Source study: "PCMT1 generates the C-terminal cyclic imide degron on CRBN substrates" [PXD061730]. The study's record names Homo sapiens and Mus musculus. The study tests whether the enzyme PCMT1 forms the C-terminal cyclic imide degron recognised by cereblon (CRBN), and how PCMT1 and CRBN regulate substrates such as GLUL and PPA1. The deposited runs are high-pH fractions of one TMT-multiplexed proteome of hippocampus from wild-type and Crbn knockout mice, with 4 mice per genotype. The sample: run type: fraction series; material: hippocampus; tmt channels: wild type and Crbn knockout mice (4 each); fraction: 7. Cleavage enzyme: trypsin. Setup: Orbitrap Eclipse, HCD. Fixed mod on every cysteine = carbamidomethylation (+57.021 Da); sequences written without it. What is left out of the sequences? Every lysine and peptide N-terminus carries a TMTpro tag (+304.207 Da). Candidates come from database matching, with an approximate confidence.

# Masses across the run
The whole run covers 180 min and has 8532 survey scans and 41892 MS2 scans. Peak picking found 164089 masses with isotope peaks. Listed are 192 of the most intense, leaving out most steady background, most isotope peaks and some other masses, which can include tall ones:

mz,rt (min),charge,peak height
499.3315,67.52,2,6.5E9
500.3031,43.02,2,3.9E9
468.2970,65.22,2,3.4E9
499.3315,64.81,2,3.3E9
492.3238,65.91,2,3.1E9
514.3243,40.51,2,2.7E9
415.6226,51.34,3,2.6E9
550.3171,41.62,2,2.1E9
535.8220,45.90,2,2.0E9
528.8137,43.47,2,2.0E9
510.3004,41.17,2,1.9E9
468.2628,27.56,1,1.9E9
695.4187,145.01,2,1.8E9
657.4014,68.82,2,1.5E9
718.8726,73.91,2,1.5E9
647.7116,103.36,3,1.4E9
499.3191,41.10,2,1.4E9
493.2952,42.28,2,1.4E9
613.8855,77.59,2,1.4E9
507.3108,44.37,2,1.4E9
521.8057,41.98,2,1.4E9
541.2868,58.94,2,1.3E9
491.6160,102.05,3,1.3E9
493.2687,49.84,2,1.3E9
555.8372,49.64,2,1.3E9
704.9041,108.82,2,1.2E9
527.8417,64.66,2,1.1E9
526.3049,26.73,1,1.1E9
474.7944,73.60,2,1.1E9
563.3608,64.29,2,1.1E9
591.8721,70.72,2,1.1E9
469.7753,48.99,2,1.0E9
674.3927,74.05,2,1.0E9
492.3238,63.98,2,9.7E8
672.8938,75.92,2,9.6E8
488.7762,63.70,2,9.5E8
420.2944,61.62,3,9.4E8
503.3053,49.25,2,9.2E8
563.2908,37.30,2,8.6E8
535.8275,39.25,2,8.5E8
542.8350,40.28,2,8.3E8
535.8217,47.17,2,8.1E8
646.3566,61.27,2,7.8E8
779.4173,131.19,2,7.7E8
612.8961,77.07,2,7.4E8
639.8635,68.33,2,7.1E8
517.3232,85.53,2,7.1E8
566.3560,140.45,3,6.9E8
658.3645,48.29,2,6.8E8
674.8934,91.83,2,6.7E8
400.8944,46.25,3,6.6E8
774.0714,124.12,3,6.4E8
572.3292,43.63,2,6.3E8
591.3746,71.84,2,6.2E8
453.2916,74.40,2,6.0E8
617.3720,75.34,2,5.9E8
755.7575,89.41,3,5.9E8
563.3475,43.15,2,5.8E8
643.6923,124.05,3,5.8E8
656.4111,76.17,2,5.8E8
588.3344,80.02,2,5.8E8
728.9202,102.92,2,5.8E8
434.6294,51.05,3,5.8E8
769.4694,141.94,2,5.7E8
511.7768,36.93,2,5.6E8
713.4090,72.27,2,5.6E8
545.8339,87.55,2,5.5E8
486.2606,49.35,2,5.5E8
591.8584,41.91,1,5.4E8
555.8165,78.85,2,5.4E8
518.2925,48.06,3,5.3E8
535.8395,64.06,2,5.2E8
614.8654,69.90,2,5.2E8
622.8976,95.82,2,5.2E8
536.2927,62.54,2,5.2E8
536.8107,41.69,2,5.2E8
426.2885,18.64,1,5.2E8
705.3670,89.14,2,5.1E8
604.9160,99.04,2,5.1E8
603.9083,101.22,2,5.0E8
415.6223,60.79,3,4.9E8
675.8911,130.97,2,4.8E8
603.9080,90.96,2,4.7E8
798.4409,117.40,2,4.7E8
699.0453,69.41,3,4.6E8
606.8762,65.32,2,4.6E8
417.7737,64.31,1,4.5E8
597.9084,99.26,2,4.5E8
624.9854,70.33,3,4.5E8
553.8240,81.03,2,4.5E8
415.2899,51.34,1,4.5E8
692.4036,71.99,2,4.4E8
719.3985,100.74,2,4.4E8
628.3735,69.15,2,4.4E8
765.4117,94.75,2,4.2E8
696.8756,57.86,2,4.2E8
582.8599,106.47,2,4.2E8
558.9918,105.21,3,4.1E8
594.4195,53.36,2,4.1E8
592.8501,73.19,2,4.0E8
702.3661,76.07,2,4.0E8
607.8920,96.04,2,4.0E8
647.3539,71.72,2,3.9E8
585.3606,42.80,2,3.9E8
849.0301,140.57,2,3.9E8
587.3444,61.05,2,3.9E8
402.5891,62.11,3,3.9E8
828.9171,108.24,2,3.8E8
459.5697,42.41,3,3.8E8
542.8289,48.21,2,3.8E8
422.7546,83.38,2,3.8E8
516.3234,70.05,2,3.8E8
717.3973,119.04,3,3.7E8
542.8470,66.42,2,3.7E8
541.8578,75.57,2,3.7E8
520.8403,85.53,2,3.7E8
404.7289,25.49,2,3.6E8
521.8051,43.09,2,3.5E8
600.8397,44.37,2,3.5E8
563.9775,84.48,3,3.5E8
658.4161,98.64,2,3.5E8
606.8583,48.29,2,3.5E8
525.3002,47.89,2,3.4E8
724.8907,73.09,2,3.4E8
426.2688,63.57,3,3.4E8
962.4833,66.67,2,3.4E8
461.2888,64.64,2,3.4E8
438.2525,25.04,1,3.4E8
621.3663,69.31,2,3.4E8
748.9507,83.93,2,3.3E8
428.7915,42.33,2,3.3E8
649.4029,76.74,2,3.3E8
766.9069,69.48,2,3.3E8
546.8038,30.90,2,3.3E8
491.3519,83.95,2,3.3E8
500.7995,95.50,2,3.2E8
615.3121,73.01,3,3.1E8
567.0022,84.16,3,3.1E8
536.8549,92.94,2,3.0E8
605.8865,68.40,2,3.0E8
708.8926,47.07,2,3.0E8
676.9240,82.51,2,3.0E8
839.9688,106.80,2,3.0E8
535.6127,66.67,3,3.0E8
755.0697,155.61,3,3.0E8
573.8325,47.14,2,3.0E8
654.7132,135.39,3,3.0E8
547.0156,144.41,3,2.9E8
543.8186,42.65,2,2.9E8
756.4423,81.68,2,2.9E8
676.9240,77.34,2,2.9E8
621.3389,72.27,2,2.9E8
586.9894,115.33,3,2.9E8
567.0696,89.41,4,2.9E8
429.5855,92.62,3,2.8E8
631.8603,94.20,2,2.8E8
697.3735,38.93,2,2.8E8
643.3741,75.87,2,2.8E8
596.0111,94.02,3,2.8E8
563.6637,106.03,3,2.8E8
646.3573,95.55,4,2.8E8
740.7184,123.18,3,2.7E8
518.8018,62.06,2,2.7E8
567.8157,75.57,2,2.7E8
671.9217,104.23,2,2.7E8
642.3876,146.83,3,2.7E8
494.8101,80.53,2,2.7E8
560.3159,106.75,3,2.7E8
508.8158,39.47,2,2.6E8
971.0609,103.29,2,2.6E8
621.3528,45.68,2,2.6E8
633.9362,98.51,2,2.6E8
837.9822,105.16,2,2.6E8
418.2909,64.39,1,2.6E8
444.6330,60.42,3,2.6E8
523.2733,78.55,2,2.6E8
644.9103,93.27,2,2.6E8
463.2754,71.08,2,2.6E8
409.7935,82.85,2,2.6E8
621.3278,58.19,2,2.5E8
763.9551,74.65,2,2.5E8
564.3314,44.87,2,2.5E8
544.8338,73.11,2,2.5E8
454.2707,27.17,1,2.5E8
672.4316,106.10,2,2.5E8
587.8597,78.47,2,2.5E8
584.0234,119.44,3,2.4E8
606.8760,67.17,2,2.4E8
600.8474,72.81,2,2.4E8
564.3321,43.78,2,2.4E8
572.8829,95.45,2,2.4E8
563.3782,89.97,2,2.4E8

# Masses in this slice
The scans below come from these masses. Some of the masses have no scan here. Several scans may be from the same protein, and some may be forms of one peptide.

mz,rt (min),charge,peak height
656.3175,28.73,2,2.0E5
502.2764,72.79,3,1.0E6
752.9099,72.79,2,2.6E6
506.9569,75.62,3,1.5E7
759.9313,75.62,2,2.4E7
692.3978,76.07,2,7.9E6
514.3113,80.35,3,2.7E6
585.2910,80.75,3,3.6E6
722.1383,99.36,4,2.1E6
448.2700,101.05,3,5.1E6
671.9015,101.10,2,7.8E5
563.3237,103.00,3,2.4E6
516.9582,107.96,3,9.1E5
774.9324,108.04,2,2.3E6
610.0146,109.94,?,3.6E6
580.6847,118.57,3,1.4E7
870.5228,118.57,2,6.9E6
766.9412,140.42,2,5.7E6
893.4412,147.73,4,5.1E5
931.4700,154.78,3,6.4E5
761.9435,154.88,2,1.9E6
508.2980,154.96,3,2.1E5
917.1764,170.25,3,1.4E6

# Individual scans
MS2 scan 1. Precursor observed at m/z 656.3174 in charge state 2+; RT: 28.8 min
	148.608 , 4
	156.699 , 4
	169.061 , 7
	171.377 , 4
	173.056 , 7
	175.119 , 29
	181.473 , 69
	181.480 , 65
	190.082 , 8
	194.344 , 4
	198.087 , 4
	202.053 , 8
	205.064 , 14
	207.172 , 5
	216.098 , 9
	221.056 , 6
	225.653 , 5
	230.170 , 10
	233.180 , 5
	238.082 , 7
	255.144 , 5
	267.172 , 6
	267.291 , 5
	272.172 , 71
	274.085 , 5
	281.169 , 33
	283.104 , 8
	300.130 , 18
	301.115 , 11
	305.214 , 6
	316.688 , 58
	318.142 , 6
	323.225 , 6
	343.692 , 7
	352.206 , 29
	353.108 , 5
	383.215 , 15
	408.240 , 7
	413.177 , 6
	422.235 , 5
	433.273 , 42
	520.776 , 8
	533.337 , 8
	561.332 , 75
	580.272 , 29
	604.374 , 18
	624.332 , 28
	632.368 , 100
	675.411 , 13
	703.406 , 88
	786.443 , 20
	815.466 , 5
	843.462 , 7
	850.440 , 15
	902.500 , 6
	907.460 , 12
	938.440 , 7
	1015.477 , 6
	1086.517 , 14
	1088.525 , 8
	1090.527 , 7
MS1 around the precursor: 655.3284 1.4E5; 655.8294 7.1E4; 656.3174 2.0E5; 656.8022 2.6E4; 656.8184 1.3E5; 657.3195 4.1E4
Likeliest peptide: QQAAM(ox)GSQGN (confidence 0.99)
Source protein: V-type proton ATPase subunit G 2 (Atp6v1g2, Q9WTT4)
Peak annotations: 173.056 is y2-17, 190.082 is y2, 300.130 is y3-18, 301.115 is y3-17, 305.214 is tag ion, 318.142 is y3, 433.273 is b1, 533.337 is a2, 561.332 is b2, 604.374 is a3, 632.368 is b3, 675.411 is a4, 703.406 is b4, 786.443 is b5-64, 843.462 is b6-64, 850.440 is b5, 907.460 is b6

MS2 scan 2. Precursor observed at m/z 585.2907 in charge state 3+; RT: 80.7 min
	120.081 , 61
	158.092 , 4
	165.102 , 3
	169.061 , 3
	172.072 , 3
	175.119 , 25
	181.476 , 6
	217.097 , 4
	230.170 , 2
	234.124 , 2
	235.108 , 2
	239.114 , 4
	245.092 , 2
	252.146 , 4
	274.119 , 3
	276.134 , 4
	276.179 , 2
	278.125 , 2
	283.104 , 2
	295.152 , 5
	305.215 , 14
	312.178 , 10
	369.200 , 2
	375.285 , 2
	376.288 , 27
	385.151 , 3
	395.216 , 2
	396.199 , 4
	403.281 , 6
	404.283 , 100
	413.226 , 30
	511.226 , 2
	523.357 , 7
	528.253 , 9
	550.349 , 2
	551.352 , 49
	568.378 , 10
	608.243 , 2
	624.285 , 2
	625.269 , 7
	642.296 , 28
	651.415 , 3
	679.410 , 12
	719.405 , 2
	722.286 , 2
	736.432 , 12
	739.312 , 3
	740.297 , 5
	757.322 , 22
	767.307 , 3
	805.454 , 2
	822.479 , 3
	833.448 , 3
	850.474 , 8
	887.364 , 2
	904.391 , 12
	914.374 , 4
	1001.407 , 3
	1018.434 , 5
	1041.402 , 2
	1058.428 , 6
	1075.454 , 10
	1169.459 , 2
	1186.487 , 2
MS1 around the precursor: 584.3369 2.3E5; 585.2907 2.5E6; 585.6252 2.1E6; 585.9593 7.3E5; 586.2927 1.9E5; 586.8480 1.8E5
Likeliest peptide: VFQGNFDNDTHR (confidence 0.99)
Source protein: EGF-like repeat and discoidin I-like domain-containing protein 3 (Edil3, O35474)
Peak annotations: 120.081 is immonium F, 158.092 is y1-17, 172.072 is internal-GN, 175.119 is y1, 239.114 is internal-TH, 276.134 is internal-FQ, 295.152 is y2-17, 305.215 is tag ion, 312.178 is y2, 376.288 is a1, 395.216 is y3-18, 396.199 is y3-17, 404.283 is b1, 413.226 is y3, 511.226 is y4-17, 523.357 is a2, 528.253 is y4, 551.352 is b2, 624.285 is y5-18, 625.269 is y5-17, 642.296 is y5, 651.415 is a3, 679.410 is b3, 719.405 is b4-17, 736.432 is b4, 739.312 is y6-18, 740.297 is y6-17, 757.322 is y6, 822.479 is a5, 833.448 is b5-17, 850.474 is b5, 887.364 is y7-17, 904.391 is y7, 1001.407 is y8-17, 1018.434 is y8, 1058.428 is y9-17, 1075.454 is y9, 1186.487 is y10-17

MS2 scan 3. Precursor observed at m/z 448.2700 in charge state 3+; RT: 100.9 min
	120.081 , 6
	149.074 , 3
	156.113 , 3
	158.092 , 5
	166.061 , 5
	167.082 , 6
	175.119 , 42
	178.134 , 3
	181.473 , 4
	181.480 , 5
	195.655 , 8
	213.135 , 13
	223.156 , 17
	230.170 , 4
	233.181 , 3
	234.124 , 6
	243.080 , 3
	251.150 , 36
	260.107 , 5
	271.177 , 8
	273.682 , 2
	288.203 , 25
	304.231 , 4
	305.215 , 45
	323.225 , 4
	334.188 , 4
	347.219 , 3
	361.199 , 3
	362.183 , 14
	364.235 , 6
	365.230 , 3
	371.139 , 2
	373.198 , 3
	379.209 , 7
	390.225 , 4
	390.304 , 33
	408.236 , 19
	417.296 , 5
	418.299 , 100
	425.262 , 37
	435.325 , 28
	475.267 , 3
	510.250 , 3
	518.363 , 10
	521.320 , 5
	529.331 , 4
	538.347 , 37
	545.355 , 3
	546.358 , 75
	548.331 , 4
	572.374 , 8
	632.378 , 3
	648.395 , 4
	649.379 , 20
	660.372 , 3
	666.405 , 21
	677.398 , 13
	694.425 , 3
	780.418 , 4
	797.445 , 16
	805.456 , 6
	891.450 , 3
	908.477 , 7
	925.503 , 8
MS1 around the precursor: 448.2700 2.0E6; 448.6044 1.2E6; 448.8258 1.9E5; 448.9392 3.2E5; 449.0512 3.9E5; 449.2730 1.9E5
Likeliest peptide: LQMQLHLR (confidence 0.99)
Source protein: SRC kinase signaling inhibitor 1 (Srcin1, Q9QWI6)
Peak annotations: 158.092 is y1-17, 175.119 is y1, 213.135 is y3(2+), 223.156 is internal-LH-28, 251.150 is internal-LH, 260.107 is internal-QM, 271.177 is y2-17, 288.203 is y2, 305.215 is tag ion, 364.235 is internal-LHL, 379.209 is internal-QLH, 390.304 is a1, 408.236 is y3-17, 418.299 is b1, 425.262 is y3, 510.250 is internal-MQLH, 518.363 is a2, 521.320 is y4-17, 529.331 is b2-17, 538.347 is y4, 546.358 is b2, 649.379 is y5-17, 660.372 is b3-17, 666.405 is y5, 677.398 is b3, 780.418 is y6-17, 797.445 is y6, 805.456 is b4, 908.477 is y7-17, 925.503 is y7

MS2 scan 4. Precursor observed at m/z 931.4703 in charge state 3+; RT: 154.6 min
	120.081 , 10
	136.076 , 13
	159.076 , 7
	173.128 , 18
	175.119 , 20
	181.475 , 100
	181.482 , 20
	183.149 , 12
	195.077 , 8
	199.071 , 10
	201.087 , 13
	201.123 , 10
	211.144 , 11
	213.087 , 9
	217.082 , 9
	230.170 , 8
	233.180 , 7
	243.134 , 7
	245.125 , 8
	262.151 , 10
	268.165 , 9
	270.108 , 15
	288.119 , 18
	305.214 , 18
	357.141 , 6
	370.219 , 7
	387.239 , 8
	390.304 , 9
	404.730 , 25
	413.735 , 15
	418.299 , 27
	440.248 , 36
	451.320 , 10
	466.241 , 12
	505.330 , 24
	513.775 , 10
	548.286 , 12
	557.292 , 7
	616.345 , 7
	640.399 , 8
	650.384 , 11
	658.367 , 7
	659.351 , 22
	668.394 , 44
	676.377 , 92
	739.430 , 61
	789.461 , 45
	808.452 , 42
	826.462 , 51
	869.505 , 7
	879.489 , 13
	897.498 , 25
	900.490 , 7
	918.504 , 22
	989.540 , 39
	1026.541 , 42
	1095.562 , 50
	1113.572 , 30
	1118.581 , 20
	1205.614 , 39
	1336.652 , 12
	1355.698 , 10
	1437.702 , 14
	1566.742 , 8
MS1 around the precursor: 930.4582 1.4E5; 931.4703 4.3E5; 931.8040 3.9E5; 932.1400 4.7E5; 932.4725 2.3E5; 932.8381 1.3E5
Likeliest peptide: LSYASAESLETMSEAELPLGFSR (confidence 0.99)
Source protein: SRC kinase signaling inhibitor 1 (Srcin1, Q9QWI6)
Peak annotations: 120.081 is immonium F, 136.076 is immonium Y, 159.076 is internal-AS, 173.128 is internal-SL-28, 175.119 is y1, 183.149 is internal-LP-28, 199.071 is internal-ES-18, 201.087 is internal-AE, 201.123 is internal-SL, 211.144 is internal-LP, 217.082 is internal-ES, 243.134 is internal-LE, 245.125 is y2-17, 262.151 is y2, 268.165 is internal-PLG, 270.108 is internal-SAE-18, 288.119 is internal-SAE, 305.214 is tag ion, 390.304 is a1, 418.299 is b1, 466.241 is y4, 505.330 is b2, 640.399 is a3, 650.384 is b3-18, 658.367 is y6-18, 659.351 is y6-17, 668.394 is b3, 676.377 is y6, 739.430 is b4, 789.461 is y7, 808.452 is b5-18, 826.462 is b5, 869.505 is a6, 879.489 is b6-18, 897.498 is b6, 900.490 is y8-18, 918.504 is y8, 989.540 is y9, 1026.541 is b7, 1095.562 is b8-18, 1113.572 is b8, 1118.581 is y10, 1205.614 is y11, 1336.652 is y12, 1355.698 is b10, 1437.702 is y13, 1566.742 is y14

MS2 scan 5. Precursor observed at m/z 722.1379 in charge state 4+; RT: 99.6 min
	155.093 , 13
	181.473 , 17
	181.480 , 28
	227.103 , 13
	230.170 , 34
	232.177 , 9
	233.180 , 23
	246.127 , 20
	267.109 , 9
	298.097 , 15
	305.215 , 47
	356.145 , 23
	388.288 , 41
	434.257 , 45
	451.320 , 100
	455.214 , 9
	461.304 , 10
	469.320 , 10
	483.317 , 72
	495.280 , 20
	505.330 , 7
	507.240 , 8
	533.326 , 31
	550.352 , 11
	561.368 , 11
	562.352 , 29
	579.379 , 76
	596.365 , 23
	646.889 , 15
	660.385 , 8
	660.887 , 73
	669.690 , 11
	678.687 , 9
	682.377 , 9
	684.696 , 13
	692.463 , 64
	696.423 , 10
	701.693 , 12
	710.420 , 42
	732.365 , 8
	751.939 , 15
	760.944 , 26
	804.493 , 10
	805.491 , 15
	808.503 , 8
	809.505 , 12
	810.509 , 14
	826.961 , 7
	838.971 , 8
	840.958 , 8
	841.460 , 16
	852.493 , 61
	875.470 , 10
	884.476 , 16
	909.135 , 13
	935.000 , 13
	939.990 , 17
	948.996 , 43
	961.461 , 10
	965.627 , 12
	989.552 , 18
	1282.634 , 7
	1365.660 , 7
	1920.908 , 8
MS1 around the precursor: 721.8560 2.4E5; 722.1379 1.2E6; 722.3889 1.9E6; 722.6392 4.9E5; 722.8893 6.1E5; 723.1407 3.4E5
Likeliest peptide: EVKPEEVTCSEHCLQK (confidence 0.99)
Source protein: Mitochondrial import inner membrane translocase subunit Tim9 (Timm9, Q9WV98)
Peak annotations: 227.103 is internal-PE, 267.109 is internal-EH, 298.097 is internal-HC, 305.215 is tag ion, 356.145 is internal-PEE, 434.257 is b1, 451.320 is y1, 455.214 is internal-PEEV, 483.317 is b3(2+), 495.280 is y5(2+), 505.330 is a2, 533.326 is b2, 561.368 is y2-18, 562.352 is y2-17, 579.379 is y2, 596.365 is b5(2+), 660.887 is b6(2+), 678.687 is b12(3+), 692.463 is y3, 710.420 is b7(2+), 751.939 is b8-18(2+), 760.944 is b8(2+), 840.958 is b9(2+), 852.493 is y4, 875.470 is b10-18(2+), 884.476 is b10(2+), 939.990 is b11-18(2+), 948.996 is b11(2+), 965.627 is b3, 989.552 is y5, 1365.660 is y8, 1920.908 is y13

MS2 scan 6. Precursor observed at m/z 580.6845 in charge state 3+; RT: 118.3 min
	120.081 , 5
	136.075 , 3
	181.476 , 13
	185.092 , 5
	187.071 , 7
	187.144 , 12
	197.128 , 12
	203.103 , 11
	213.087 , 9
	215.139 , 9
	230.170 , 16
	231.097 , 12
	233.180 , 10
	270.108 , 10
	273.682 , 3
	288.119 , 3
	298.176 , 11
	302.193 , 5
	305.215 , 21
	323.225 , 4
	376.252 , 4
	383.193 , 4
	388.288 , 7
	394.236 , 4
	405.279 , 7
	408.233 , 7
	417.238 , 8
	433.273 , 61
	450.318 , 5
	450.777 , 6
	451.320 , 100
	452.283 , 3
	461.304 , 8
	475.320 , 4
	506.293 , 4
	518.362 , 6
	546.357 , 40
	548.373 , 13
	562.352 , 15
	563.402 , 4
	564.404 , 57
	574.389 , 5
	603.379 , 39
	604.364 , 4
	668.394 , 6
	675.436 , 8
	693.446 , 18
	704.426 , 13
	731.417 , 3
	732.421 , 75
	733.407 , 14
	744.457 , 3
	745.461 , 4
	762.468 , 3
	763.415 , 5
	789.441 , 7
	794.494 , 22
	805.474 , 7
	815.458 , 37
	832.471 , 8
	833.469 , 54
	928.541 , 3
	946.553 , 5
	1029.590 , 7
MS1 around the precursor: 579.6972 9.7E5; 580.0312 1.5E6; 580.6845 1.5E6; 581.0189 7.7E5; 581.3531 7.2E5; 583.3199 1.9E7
Likeliest peptide: QLGETLTELK (confidence 0.99)
Source protein: SRC kinase signaling inhibitor 1 (Srcin1, Q9QWI6)
Peak annotations: 187.071 is internal-GE, 187.144 is internal-TL-28, 197.128 is internal-TL-18, 203.103 is internal-ET-28, 213.087 is internal-ET-18, 215.139 is internal-TL, 231.097 is internal-ET, 270.108 is internal-GET-18, 288.119 is internal-GET, 305.215 is tag ion, 405.279 is a1, 433.273 is b1, 451.320 is y1, 518.362 is a2, 546.357 is b2, 564.404 is y2, 603.379 is b3, 675.436 is y3-18, 693.446 is y3, 704.426 is a4, 732.421 is b4, 794.494 is y4, 805.474 is a5, 815.458 is b5-18, 833.469 is b5, 928.541 is b6-18, 946.553 is b6, 1029.590 is b7-18

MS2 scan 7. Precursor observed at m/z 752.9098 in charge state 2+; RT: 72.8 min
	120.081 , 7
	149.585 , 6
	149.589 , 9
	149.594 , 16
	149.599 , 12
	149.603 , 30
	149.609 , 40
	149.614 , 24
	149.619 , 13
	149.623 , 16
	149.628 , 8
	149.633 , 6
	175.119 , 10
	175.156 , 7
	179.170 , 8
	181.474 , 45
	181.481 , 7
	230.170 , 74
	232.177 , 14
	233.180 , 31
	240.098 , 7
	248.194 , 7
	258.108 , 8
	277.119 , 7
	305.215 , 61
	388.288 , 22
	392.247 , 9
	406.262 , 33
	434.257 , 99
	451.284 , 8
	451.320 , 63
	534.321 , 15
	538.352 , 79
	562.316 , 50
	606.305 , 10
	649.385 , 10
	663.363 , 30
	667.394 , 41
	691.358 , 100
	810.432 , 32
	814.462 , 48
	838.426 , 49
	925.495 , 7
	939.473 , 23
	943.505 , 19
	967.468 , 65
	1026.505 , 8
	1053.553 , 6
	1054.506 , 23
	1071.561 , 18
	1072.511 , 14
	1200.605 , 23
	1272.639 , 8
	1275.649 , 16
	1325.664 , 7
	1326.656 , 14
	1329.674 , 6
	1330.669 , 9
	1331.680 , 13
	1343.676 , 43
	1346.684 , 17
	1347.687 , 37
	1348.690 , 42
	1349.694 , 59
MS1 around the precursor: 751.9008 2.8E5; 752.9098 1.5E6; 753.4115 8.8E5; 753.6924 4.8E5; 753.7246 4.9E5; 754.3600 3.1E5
Likeliest peptide: EQEFQ(deam)SK (confidence 0.99)
Source protein: V-type proton ATPase subunit G 2 (Atp6v1g2, Q9WTT4)
Peak annotations: 120.081 is immonium F, 240.098 is internal-QE-18, 258.108 is internal-QE, 277.119 is internal-EF, 305.215 is tag ion, 406.262 is a1, 434.257 is b1, 451.320 is y1, 534.321 is a2, 538.352 is y2, 562.316 is b2, 649.385 is y3-18, 663.363 is a3, 667.394 is y3, 691.358 is b3, 810.432 is a4, 814.462 is y4, 838.426 is b4, 925.495 is y5-18, 939.473 is a5, 943.505 is y5, 967.468 is b5, 1026.505 is a6, 1053.553 is y6-18, 1054.506 is b6, 1071.561 is y6

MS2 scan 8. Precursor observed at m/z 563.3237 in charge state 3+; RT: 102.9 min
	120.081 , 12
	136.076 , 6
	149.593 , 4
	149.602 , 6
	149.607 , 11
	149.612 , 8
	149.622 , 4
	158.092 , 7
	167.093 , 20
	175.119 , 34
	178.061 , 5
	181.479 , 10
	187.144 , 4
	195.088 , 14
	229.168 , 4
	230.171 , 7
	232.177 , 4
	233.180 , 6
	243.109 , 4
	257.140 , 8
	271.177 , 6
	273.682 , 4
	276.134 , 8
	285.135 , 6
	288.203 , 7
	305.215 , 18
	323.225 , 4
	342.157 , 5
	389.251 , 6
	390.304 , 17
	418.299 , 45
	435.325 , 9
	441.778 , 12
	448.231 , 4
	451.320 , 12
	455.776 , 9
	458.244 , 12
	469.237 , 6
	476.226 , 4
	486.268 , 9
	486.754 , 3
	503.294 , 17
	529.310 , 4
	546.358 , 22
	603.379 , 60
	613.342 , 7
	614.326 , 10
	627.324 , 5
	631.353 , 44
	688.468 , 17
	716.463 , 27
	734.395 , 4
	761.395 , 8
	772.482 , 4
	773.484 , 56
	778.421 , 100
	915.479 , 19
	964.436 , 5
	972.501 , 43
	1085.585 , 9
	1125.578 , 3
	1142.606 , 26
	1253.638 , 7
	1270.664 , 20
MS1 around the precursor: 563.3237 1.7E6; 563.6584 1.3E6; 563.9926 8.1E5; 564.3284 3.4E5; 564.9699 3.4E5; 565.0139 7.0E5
Likeliest peptide: LQGIGHFQNTIR (confidence 0.50) or LQGLGHFQNTIR (confidence 0.50)
Source protein: Dystonin (Dst, Q91ZU6)
Peak annotations for the leading candidate: 120.081 is immonium F, 158.092 is y1-17, 167.093 is internal-GH-28, 175.119 is y1, 195.088 is internal-GH, 243.109 is internal-QN, 257.140 is internal-HF-28, 271.177 is y2-17, 276.134 is internal-FQ, 285.135 is internal-HF, 288.203 is y2, 305.215 is tag ion, 342.157 is internal-GHF, 389.251 is y3, 390.304 is a1, 418.299 is b1, 455.776 is b6(2+), 458.244 is y7(2+), 486.268 is y4-17, 486.754 is y8(2+), 503.294 is y4, 529.310 is b7(2+), 546.358 is b2, 603.379 is b3, 613.342 is y5-18, 614.326 is y5-17, 627.324 is y11-17(2+), 631.353 is y5, 688.468 is a4, 716.463 is b4, 761.395 is y6-17, 773.484 is b5, 778.421 is y6, 915.479 is y7, 972.501 is y8, 1085.585 is y9, 1125.578 is y10-17, 1142.606 is y10, 1253.638 is y11-17, 1270.664 is y11

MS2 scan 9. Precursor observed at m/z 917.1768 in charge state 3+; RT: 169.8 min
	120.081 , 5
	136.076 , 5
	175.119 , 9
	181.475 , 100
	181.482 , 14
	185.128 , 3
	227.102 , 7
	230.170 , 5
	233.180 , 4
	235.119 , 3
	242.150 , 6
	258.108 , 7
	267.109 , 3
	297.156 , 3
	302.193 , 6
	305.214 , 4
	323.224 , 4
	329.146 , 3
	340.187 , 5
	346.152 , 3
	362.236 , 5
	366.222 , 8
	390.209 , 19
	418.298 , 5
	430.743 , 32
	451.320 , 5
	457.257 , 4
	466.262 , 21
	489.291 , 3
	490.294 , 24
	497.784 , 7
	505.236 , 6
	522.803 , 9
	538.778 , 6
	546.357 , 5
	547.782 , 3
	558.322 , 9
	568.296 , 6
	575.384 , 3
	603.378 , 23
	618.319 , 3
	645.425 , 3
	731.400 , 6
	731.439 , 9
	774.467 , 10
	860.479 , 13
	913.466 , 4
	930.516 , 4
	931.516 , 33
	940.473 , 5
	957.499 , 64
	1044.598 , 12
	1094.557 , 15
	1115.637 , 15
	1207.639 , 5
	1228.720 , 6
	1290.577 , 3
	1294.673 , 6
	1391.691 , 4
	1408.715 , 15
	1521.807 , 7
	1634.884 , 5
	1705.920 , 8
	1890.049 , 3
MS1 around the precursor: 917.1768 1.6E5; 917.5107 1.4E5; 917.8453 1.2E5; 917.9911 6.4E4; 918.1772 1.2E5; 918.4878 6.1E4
Likeliest peptide: GQIQEAIALINSLHPELLDTNR (confidence 0.99)
Source protein: Glucose-induced degradation protein 8 homolog (Gid8, Q9D7M1)
Peak annotations: 175.119 is y1, 185.128 is internal-AI, 227.102 is internal-PE, 235.119 is internal-HP, 242.150 is internal-QI, 258.108 is internal-QE, 305.214 is tag ion, 329.146 is internal-QEA, 340.187 is internal-PEL, 362.236 is b1, 390.209 is y3, 490.294 is b2, 505.236 is y4, 538.778 is y9-18(2+), 547.782 is y9(2+), 568.296 is internal-PELLD, 575.384 is a3, 603.378 is b3, 618.319 is y5, 731.400 is y6, 731.439 is b4, 860.479 is b5, 931.516 is b6, 940.473 is y8-17, 957.499 is y8, 1044.598 is b7, 1094.557 is y9, 1115.637 is b8, 1207.639 is y10, 1228.720 is b9, 1294.673 is y11, 1391.691 is y12-17, 1408.715 is y12, 1521.807 is y13, 1634.884 is y14, 1705.920 is y15

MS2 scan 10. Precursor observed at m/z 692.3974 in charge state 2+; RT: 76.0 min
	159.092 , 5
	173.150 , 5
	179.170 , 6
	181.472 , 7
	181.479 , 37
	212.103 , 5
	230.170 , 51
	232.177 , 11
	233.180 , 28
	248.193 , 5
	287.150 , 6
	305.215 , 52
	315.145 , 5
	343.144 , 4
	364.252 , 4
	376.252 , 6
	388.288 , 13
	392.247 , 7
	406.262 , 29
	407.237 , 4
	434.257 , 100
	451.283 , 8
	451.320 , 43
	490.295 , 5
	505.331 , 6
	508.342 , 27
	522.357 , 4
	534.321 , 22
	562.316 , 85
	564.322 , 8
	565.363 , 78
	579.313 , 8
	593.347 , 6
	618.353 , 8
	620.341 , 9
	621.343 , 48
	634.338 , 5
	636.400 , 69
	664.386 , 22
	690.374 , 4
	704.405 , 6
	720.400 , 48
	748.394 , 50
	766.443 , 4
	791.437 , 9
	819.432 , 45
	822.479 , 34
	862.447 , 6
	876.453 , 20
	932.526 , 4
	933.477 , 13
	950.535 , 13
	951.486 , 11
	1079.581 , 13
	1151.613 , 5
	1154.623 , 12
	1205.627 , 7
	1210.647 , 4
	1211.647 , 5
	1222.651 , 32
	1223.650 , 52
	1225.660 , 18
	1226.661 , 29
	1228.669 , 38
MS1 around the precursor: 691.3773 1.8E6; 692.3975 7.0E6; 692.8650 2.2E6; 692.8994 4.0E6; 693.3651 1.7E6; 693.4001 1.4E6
Likeliest peptide: EQWAGGK (confidence 0.99)
Source protein: Steroid receptor RNA activator 1 (Sra1, Q80VJ2)
Peak annotations: 159.092 is immonium W, 287.150 is internal-QW-28, 305.215 is tag ion, 315.145 is internal-QW, 406.262 is a1, 434.257 is b1, 451.320 is y1, 508.342 is y2, 534.321 is a2, 562.316 is b2, 565.363 is y3, 636.400 is y4, 720.400 is a3, 748.394 is b3, 791.437 is a4, 819.432 is b4, 822.479 is y5, 876.453 is b5, 933.477 is b6, 950.535 is y6

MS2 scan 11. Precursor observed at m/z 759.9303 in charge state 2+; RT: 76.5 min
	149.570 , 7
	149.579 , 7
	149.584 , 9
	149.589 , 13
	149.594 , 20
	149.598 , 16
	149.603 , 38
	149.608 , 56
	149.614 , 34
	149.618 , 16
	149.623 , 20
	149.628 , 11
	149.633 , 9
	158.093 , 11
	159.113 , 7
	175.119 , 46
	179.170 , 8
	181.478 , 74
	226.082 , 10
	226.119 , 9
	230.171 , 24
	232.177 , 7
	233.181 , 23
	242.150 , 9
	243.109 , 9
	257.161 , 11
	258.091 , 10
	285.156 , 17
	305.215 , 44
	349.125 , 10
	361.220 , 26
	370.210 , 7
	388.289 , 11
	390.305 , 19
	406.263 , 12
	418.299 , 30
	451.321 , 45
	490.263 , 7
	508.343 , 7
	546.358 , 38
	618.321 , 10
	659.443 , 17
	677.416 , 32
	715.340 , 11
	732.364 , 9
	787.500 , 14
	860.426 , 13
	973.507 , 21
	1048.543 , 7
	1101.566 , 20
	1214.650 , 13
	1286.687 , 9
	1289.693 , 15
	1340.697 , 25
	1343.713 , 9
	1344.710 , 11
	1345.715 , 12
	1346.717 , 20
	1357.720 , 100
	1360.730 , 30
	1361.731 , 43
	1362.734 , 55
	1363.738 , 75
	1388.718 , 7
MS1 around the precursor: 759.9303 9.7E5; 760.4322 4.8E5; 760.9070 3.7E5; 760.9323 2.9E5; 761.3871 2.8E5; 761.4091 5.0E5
Likeliest peptide: LQLQNQESVR (confidence 0.99)
Source protein: a variant or close relative of SRC kinase signaling inhibitor 1 (Srcin1, Q9QWI6)
Peak annotations: 158.093 is y1-17, 175.119 is y1, 257.161 is y2-17, 305.215 is tag ion, 361.220 is y3, 370.210 is internal-QLQ, 390.305 is a1, 418.299 is b1, 490.263 is y4, 546.358 is b2, 618.321 is y5, 659.443 is b3, 715.340 is y6-17, 732.364 is y6, 787.500 is b4, 860.426 is y7, 973.507 is y8, 1101.566 is y9

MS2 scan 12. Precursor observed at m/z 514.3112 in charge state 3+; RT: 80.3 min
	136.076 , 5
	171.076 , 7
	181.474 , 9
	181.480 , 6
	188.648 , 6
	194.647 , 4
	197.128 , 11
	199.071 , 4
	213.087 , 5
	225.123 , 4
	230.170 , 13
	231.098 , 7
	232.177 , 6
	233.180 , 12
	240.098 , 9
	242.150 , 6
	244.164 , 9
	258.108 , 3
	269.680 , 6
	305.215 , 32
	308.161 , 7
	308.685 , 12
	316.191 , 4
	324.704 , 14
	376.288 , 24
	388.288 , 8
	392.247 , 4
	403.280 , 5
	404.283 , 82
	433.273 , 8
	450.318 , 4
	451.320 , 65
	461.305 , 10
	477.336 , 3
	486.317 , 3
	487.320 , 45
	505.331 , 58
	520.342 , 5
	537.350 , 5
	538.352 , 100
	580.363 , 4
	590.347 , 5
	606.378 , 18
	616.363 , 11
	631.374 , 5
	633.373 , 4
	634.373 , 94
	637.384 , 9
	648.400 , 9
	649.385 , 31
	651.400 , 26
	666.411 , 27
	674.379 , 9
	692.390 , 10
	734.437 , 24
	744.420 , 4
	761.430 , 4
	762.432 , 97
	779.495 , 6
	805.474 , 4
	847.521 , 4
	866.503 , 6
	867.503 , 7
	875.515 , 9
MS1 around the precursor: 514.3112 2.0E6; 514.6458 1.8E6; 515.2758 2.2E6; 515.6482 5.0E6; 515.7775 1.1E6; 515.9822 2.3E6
Likeliest peptide: VTEQLQSK (confidence 0.95)
Source protein: Dystonin (Dst, Q91ZU6)
Peak annotations: 213.087 is internal-TE-18, 231.098 is internal-TE, 240.098 is internal-EQ-18, 242.150 is internal-QL, 258.108 is internal-EQ, 269.680 is y2(2+), 305.215 is tag ion, 324.704 is y3-18(2+), 376.288 is a1, 404.283 is b1, 451.320 is y1, 477.336 is a2, 487.320 is b2-18, 505.331 is b2, 520.342 is y2-18, 538.352 is y2, 606.378 is a3, 616.363 is b3-18, 634.373 is b3, 648.400 is y3-18, 649.385 is y3-17, 666.411 is y3, 734.437 is a4, 744.420 is b4-18, 762.432 is b4, 779.495 is y4, 847.521 is a5, 875.515 is b5

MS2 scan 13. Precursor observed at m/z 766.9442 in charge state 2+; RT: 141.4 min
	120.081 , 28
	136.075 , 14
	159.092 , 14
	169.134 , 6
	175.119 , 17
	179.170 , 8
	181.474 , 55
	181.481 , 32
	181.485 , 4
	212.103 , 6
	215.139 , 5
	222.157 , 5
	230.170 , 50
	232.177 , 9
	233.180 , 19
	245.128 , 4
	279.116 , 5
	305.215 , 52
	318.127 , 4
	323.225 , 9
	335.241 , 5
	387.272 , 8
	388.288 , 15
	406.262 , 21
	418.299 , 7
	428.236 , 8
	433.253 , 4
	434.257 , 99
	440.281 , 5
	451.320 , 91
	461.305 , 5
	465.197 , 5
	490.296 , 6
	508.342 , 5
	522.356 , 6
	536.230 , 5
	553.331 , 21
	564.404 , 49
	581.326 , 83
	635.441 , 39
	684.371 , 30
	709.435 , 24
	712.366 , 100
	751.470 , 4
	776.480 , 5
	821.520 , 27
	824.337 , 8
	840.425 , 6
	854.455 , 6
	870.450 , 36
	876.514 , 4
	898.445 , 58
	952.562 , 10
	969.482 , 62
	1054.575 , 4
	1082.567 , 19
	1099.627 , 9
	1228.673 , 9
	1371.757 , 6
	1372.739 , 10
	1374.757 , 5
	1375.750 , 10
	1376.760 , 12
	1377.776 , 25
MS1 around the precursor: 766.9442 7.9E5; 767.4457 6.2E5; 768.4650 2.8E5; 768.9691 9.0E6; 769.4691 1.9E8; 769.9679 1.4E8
Likeliest peptide: EFMWALK (confidence 0.99)
Source protein: Myotrophin (Mtpn, P62774)
Peak annotations: 120.081 is immonium F, 159.092 is immonium W, 279.116 is internal-FM, 305.215 is tag ion, 318.127 is internal-MW, 406.262 is a1, 434.257 is b1, 451.320 is y1, 465.197 is internal-FMW, 536.230 is internal-FMWA, 553.331 is a2, 564.404 is y2, 581.326 is b2, 635.441 is y3, 684.371 is a3, 712.366 is b3, 821.520 is y4, 870.450 is a4, 898.445 is b4, 952.562 is y5, 969.482 is b5, 1054.575 is a6, 1082.567 is b6, 1099.627 is y6

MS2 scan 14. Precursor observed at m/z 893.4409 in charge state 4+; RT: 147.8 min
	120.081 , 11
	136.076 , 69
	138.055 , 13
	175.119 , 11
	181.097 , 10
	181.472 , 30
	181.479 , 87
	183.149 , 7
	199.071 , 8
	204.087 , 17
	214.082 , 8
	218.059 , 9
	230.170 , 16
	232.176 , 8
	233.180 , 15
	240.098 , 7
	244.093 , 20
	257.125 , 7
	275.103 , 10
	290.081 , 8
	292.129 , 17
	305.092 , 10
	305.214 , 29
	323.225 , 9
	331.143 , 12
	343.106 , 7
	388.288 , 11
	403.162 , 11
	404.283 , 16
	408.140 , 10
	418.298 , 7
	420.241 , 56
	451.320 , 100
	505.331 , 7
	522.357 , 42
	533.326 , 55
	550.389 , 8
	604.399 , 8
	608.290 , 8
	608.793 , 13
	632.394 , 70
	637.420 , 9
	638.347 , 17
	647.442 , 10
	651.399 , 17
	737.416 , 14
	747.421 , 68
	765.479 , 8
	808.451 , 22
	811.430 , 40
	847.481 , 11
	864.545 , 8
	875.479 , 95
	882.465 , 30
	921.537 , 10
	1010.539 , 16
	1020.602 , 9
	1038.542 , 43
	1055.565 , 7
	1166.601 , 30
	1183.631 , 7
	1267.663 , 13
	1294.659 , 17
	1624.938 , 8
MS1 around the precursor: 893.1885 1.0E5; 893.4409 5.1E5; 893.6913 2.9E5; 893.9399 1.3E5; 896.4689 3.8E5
Likeliest peptide: DLVDQYQQYEDASCGLLSGLQACEAK selected as M+1 (confidence 0.99)
Source protein: Dystonin (Dst, Q91ZU6)
Peak annotations: 136.076 is immonium Y, 218.059 is internal-CG, 244.093 is internal-DQ, 257.125 is internal-QQ, 290.081 is internal-CE, 292.129 is internal-QY, 305.092 is internal-SCG, 305.214 is tag ion, 331.143 is internal-CGL, 408.140 is internal-YED, 420.241 is b1, 451.320 is y1, 505.331 is a2, 522.357 is y2, 533.326 is b2, 604.399 is a3, 632.394 is b3, 651.399 is y3, 747.421 is b4, 811.430 is y4, 847.481 is a5, 875.479 is b5, 882.465 is y5, 1038.542 is b6, 1166.601 is b7, 1267.663 is y9, 1294.659 is b8

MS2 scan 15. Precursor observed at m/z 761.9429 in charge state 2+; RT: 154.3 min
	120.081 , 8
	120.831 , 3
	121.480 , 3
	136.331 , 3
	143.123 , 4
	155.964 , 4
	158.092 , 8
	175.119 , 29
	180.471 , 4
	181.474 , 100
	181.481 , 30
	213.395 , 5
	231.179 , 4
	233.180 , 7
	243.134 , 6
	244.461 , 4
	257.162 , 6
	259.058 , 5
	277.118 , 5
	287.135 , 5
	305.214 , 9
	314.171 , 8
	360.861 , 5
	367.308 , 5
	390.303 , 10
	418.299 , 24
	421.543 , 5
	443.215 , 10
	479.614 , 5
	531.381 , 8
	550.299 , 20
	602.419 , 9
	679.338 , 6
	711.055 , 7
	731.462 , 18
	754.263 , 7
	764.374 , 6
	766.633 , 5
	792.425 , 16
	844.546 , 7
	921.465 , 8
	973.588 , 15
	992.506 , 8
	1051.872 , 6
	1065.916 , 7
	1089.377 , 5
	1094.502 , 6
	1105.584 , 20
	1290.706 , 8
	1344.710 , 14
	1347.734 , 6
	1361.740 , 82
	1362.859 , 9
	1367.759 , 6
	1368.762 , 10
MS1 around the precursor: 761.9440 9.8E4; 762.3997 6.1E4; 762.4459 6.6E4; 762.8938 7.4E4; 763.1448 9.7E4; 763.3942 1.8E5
Likeliest peptide: IIAELEVFER (confidence 0.99)
Source protein: a variant or close relative of SRC kinase signaling inhibitor 1 (Srcin1, Q9QWI6)
Peak annotations: 120.081 is immonium F, 158.092 is y1-17, 175.119 is y1, 287.135 is y2-17, 305.214 is tag ion, 314.171 is internal-IAE, 390.303 is a1, 418.299 is b1, 443.215 is internal-AELE, 531.381 is b2, 550.299 is y4, 602.419 is b3, 679.338 is y5, 731.462 is b4, 792.425 is y6, 844.546 is b5, 921.465 is y7, 973.588 is b6, 992.506 is y8, 1105.584 is y9

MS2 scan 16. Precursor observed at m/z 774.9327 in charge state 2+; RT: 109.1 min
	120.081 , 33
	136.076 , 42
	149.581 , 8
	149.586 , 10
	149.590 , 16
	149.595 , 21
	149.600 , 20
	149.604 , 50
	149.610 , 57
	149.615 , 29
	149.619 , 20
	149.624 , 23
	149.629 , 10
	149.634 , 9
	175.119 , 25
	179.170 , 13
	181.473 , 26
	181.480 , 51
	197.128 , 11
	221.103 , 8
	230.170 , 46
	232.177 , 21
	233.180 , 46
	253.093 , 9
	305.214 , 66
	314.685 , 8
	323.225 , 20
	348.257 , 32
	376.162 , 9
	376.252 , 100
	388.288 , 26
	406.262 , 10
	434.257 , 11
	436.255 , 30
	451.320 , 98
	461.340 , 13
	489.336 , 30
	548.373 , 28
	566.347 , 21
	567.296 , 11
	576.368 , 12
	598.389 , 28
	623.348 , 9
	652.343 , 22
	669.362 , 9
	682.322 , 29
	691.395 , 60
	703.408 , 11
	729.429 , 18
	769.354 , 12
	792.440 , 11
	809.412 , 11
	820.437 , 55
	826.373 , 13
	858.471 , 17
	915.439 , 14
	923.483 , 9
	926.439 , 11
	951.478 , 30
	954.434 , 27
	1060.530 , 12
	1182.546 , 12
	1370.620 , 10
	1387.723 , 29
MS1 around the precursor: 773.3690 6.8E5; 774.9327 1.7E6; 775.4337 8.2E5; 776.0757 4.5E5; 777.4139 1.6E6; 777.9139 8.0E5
Likeliest peptide: AISDEMFK (confidence 0.99)
Source protein: Dystonin (Dst, Q91ZU6)
Peak annotations: 120.081 is immonium F, 305.214 is tag ion, 348.257 is a1, 376.252 is b1, 451.320 is y1, 461.340 is a2, 489.336 is b2, 548.373 is a3, 576.368 is b3, 598.389 is y2, 691.395 is b4, 729.429 is y3, 792.440 is a5, 820.437 is b5, 858.471 is y4, 923.483 is a6, 951.478 is b6, 1060.530 is y6

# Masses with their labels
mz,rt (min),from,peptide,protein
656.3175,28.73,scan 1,QQAAM(ox)GSQGN,Atp6v1g2
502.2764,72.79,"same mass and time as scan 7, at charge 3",EQEFQ(deam)SK,Atp6v1g2
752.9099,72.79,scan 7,EQEFQ(deam)SK,Atp6v1g2
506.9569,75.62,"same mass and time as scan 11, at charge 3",LQLQNQESVR,a variant or close relative of Srcin1
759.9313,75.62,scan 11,LQLQNQESVR,a variant or close relative of Srcin1
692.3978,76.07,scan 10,EQWAGGK,Sra1
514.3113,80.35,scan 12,VTEQLQSK,Dst
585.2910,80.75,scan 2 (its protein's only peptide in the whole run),VFQGNFDNDTHR,Edil3 (rests on one peptide)
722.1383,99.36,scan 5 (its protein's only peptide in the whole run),EVKPEEVTCSEHCLQK,Timm9 (rests on one peptide)
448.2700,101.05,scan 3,LQMQLHLR,Srcin1
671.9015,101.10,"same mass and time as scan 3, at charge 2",LQMQLHLR,Srcin1
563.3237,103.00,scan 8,LQGIGHFQNTIR (I or L uncertain),Dst
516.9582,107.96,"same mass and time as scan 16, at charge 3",AISDEMFK,Dst
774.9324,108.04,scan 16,AISDEMFK,Dst
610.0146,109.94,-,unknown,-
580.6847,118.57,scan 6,QLGETLTELK,Srcin1
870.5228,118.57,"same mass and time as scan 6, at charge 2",QLGETLTELK,Srcin1
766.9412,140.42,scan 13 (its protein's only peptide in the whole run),EFMWALK,Mtpn (rests on one peptide)
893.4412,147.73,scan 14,DLVDQYQQYEDASCGLLSGLQACEAK selected as M+1,Dst
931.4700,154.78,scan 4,LSYASAESLETMSEAELPLGFSR,Srcin1
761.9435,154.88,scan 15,IIAELEVFER,a variant or close relative of Srcin1
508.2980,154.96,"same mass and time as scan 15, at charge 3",IIAELEVFER,a variant or close relative of Srcin1
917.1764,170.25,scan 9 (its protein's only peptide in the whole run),GQIQEAIALINSLHPELLDTNR,Gid8 (rests on one peptide)

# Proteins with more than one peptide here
- Scans 1 and 7: 2 peptides of V-type proton ATPase subunit G 2 (Atp6v1g2, Q9WTT4). These scans cover residues 52-68 of its 118 residues.
- Scans 3, 4, 6, 11 and 15: 5 peptides of SRC kinase signaling inhibitor 1 (Srcin1, Q9QWI6) or of its close relatives.
- Scans 8, 12, 14 and 16: 4 peptides of Dystonin (Dst, Q91ZU6). These scans cover residues 1240-1247, 3972-3997, 4977-4984 and 5101-5112 of its 7393 residues.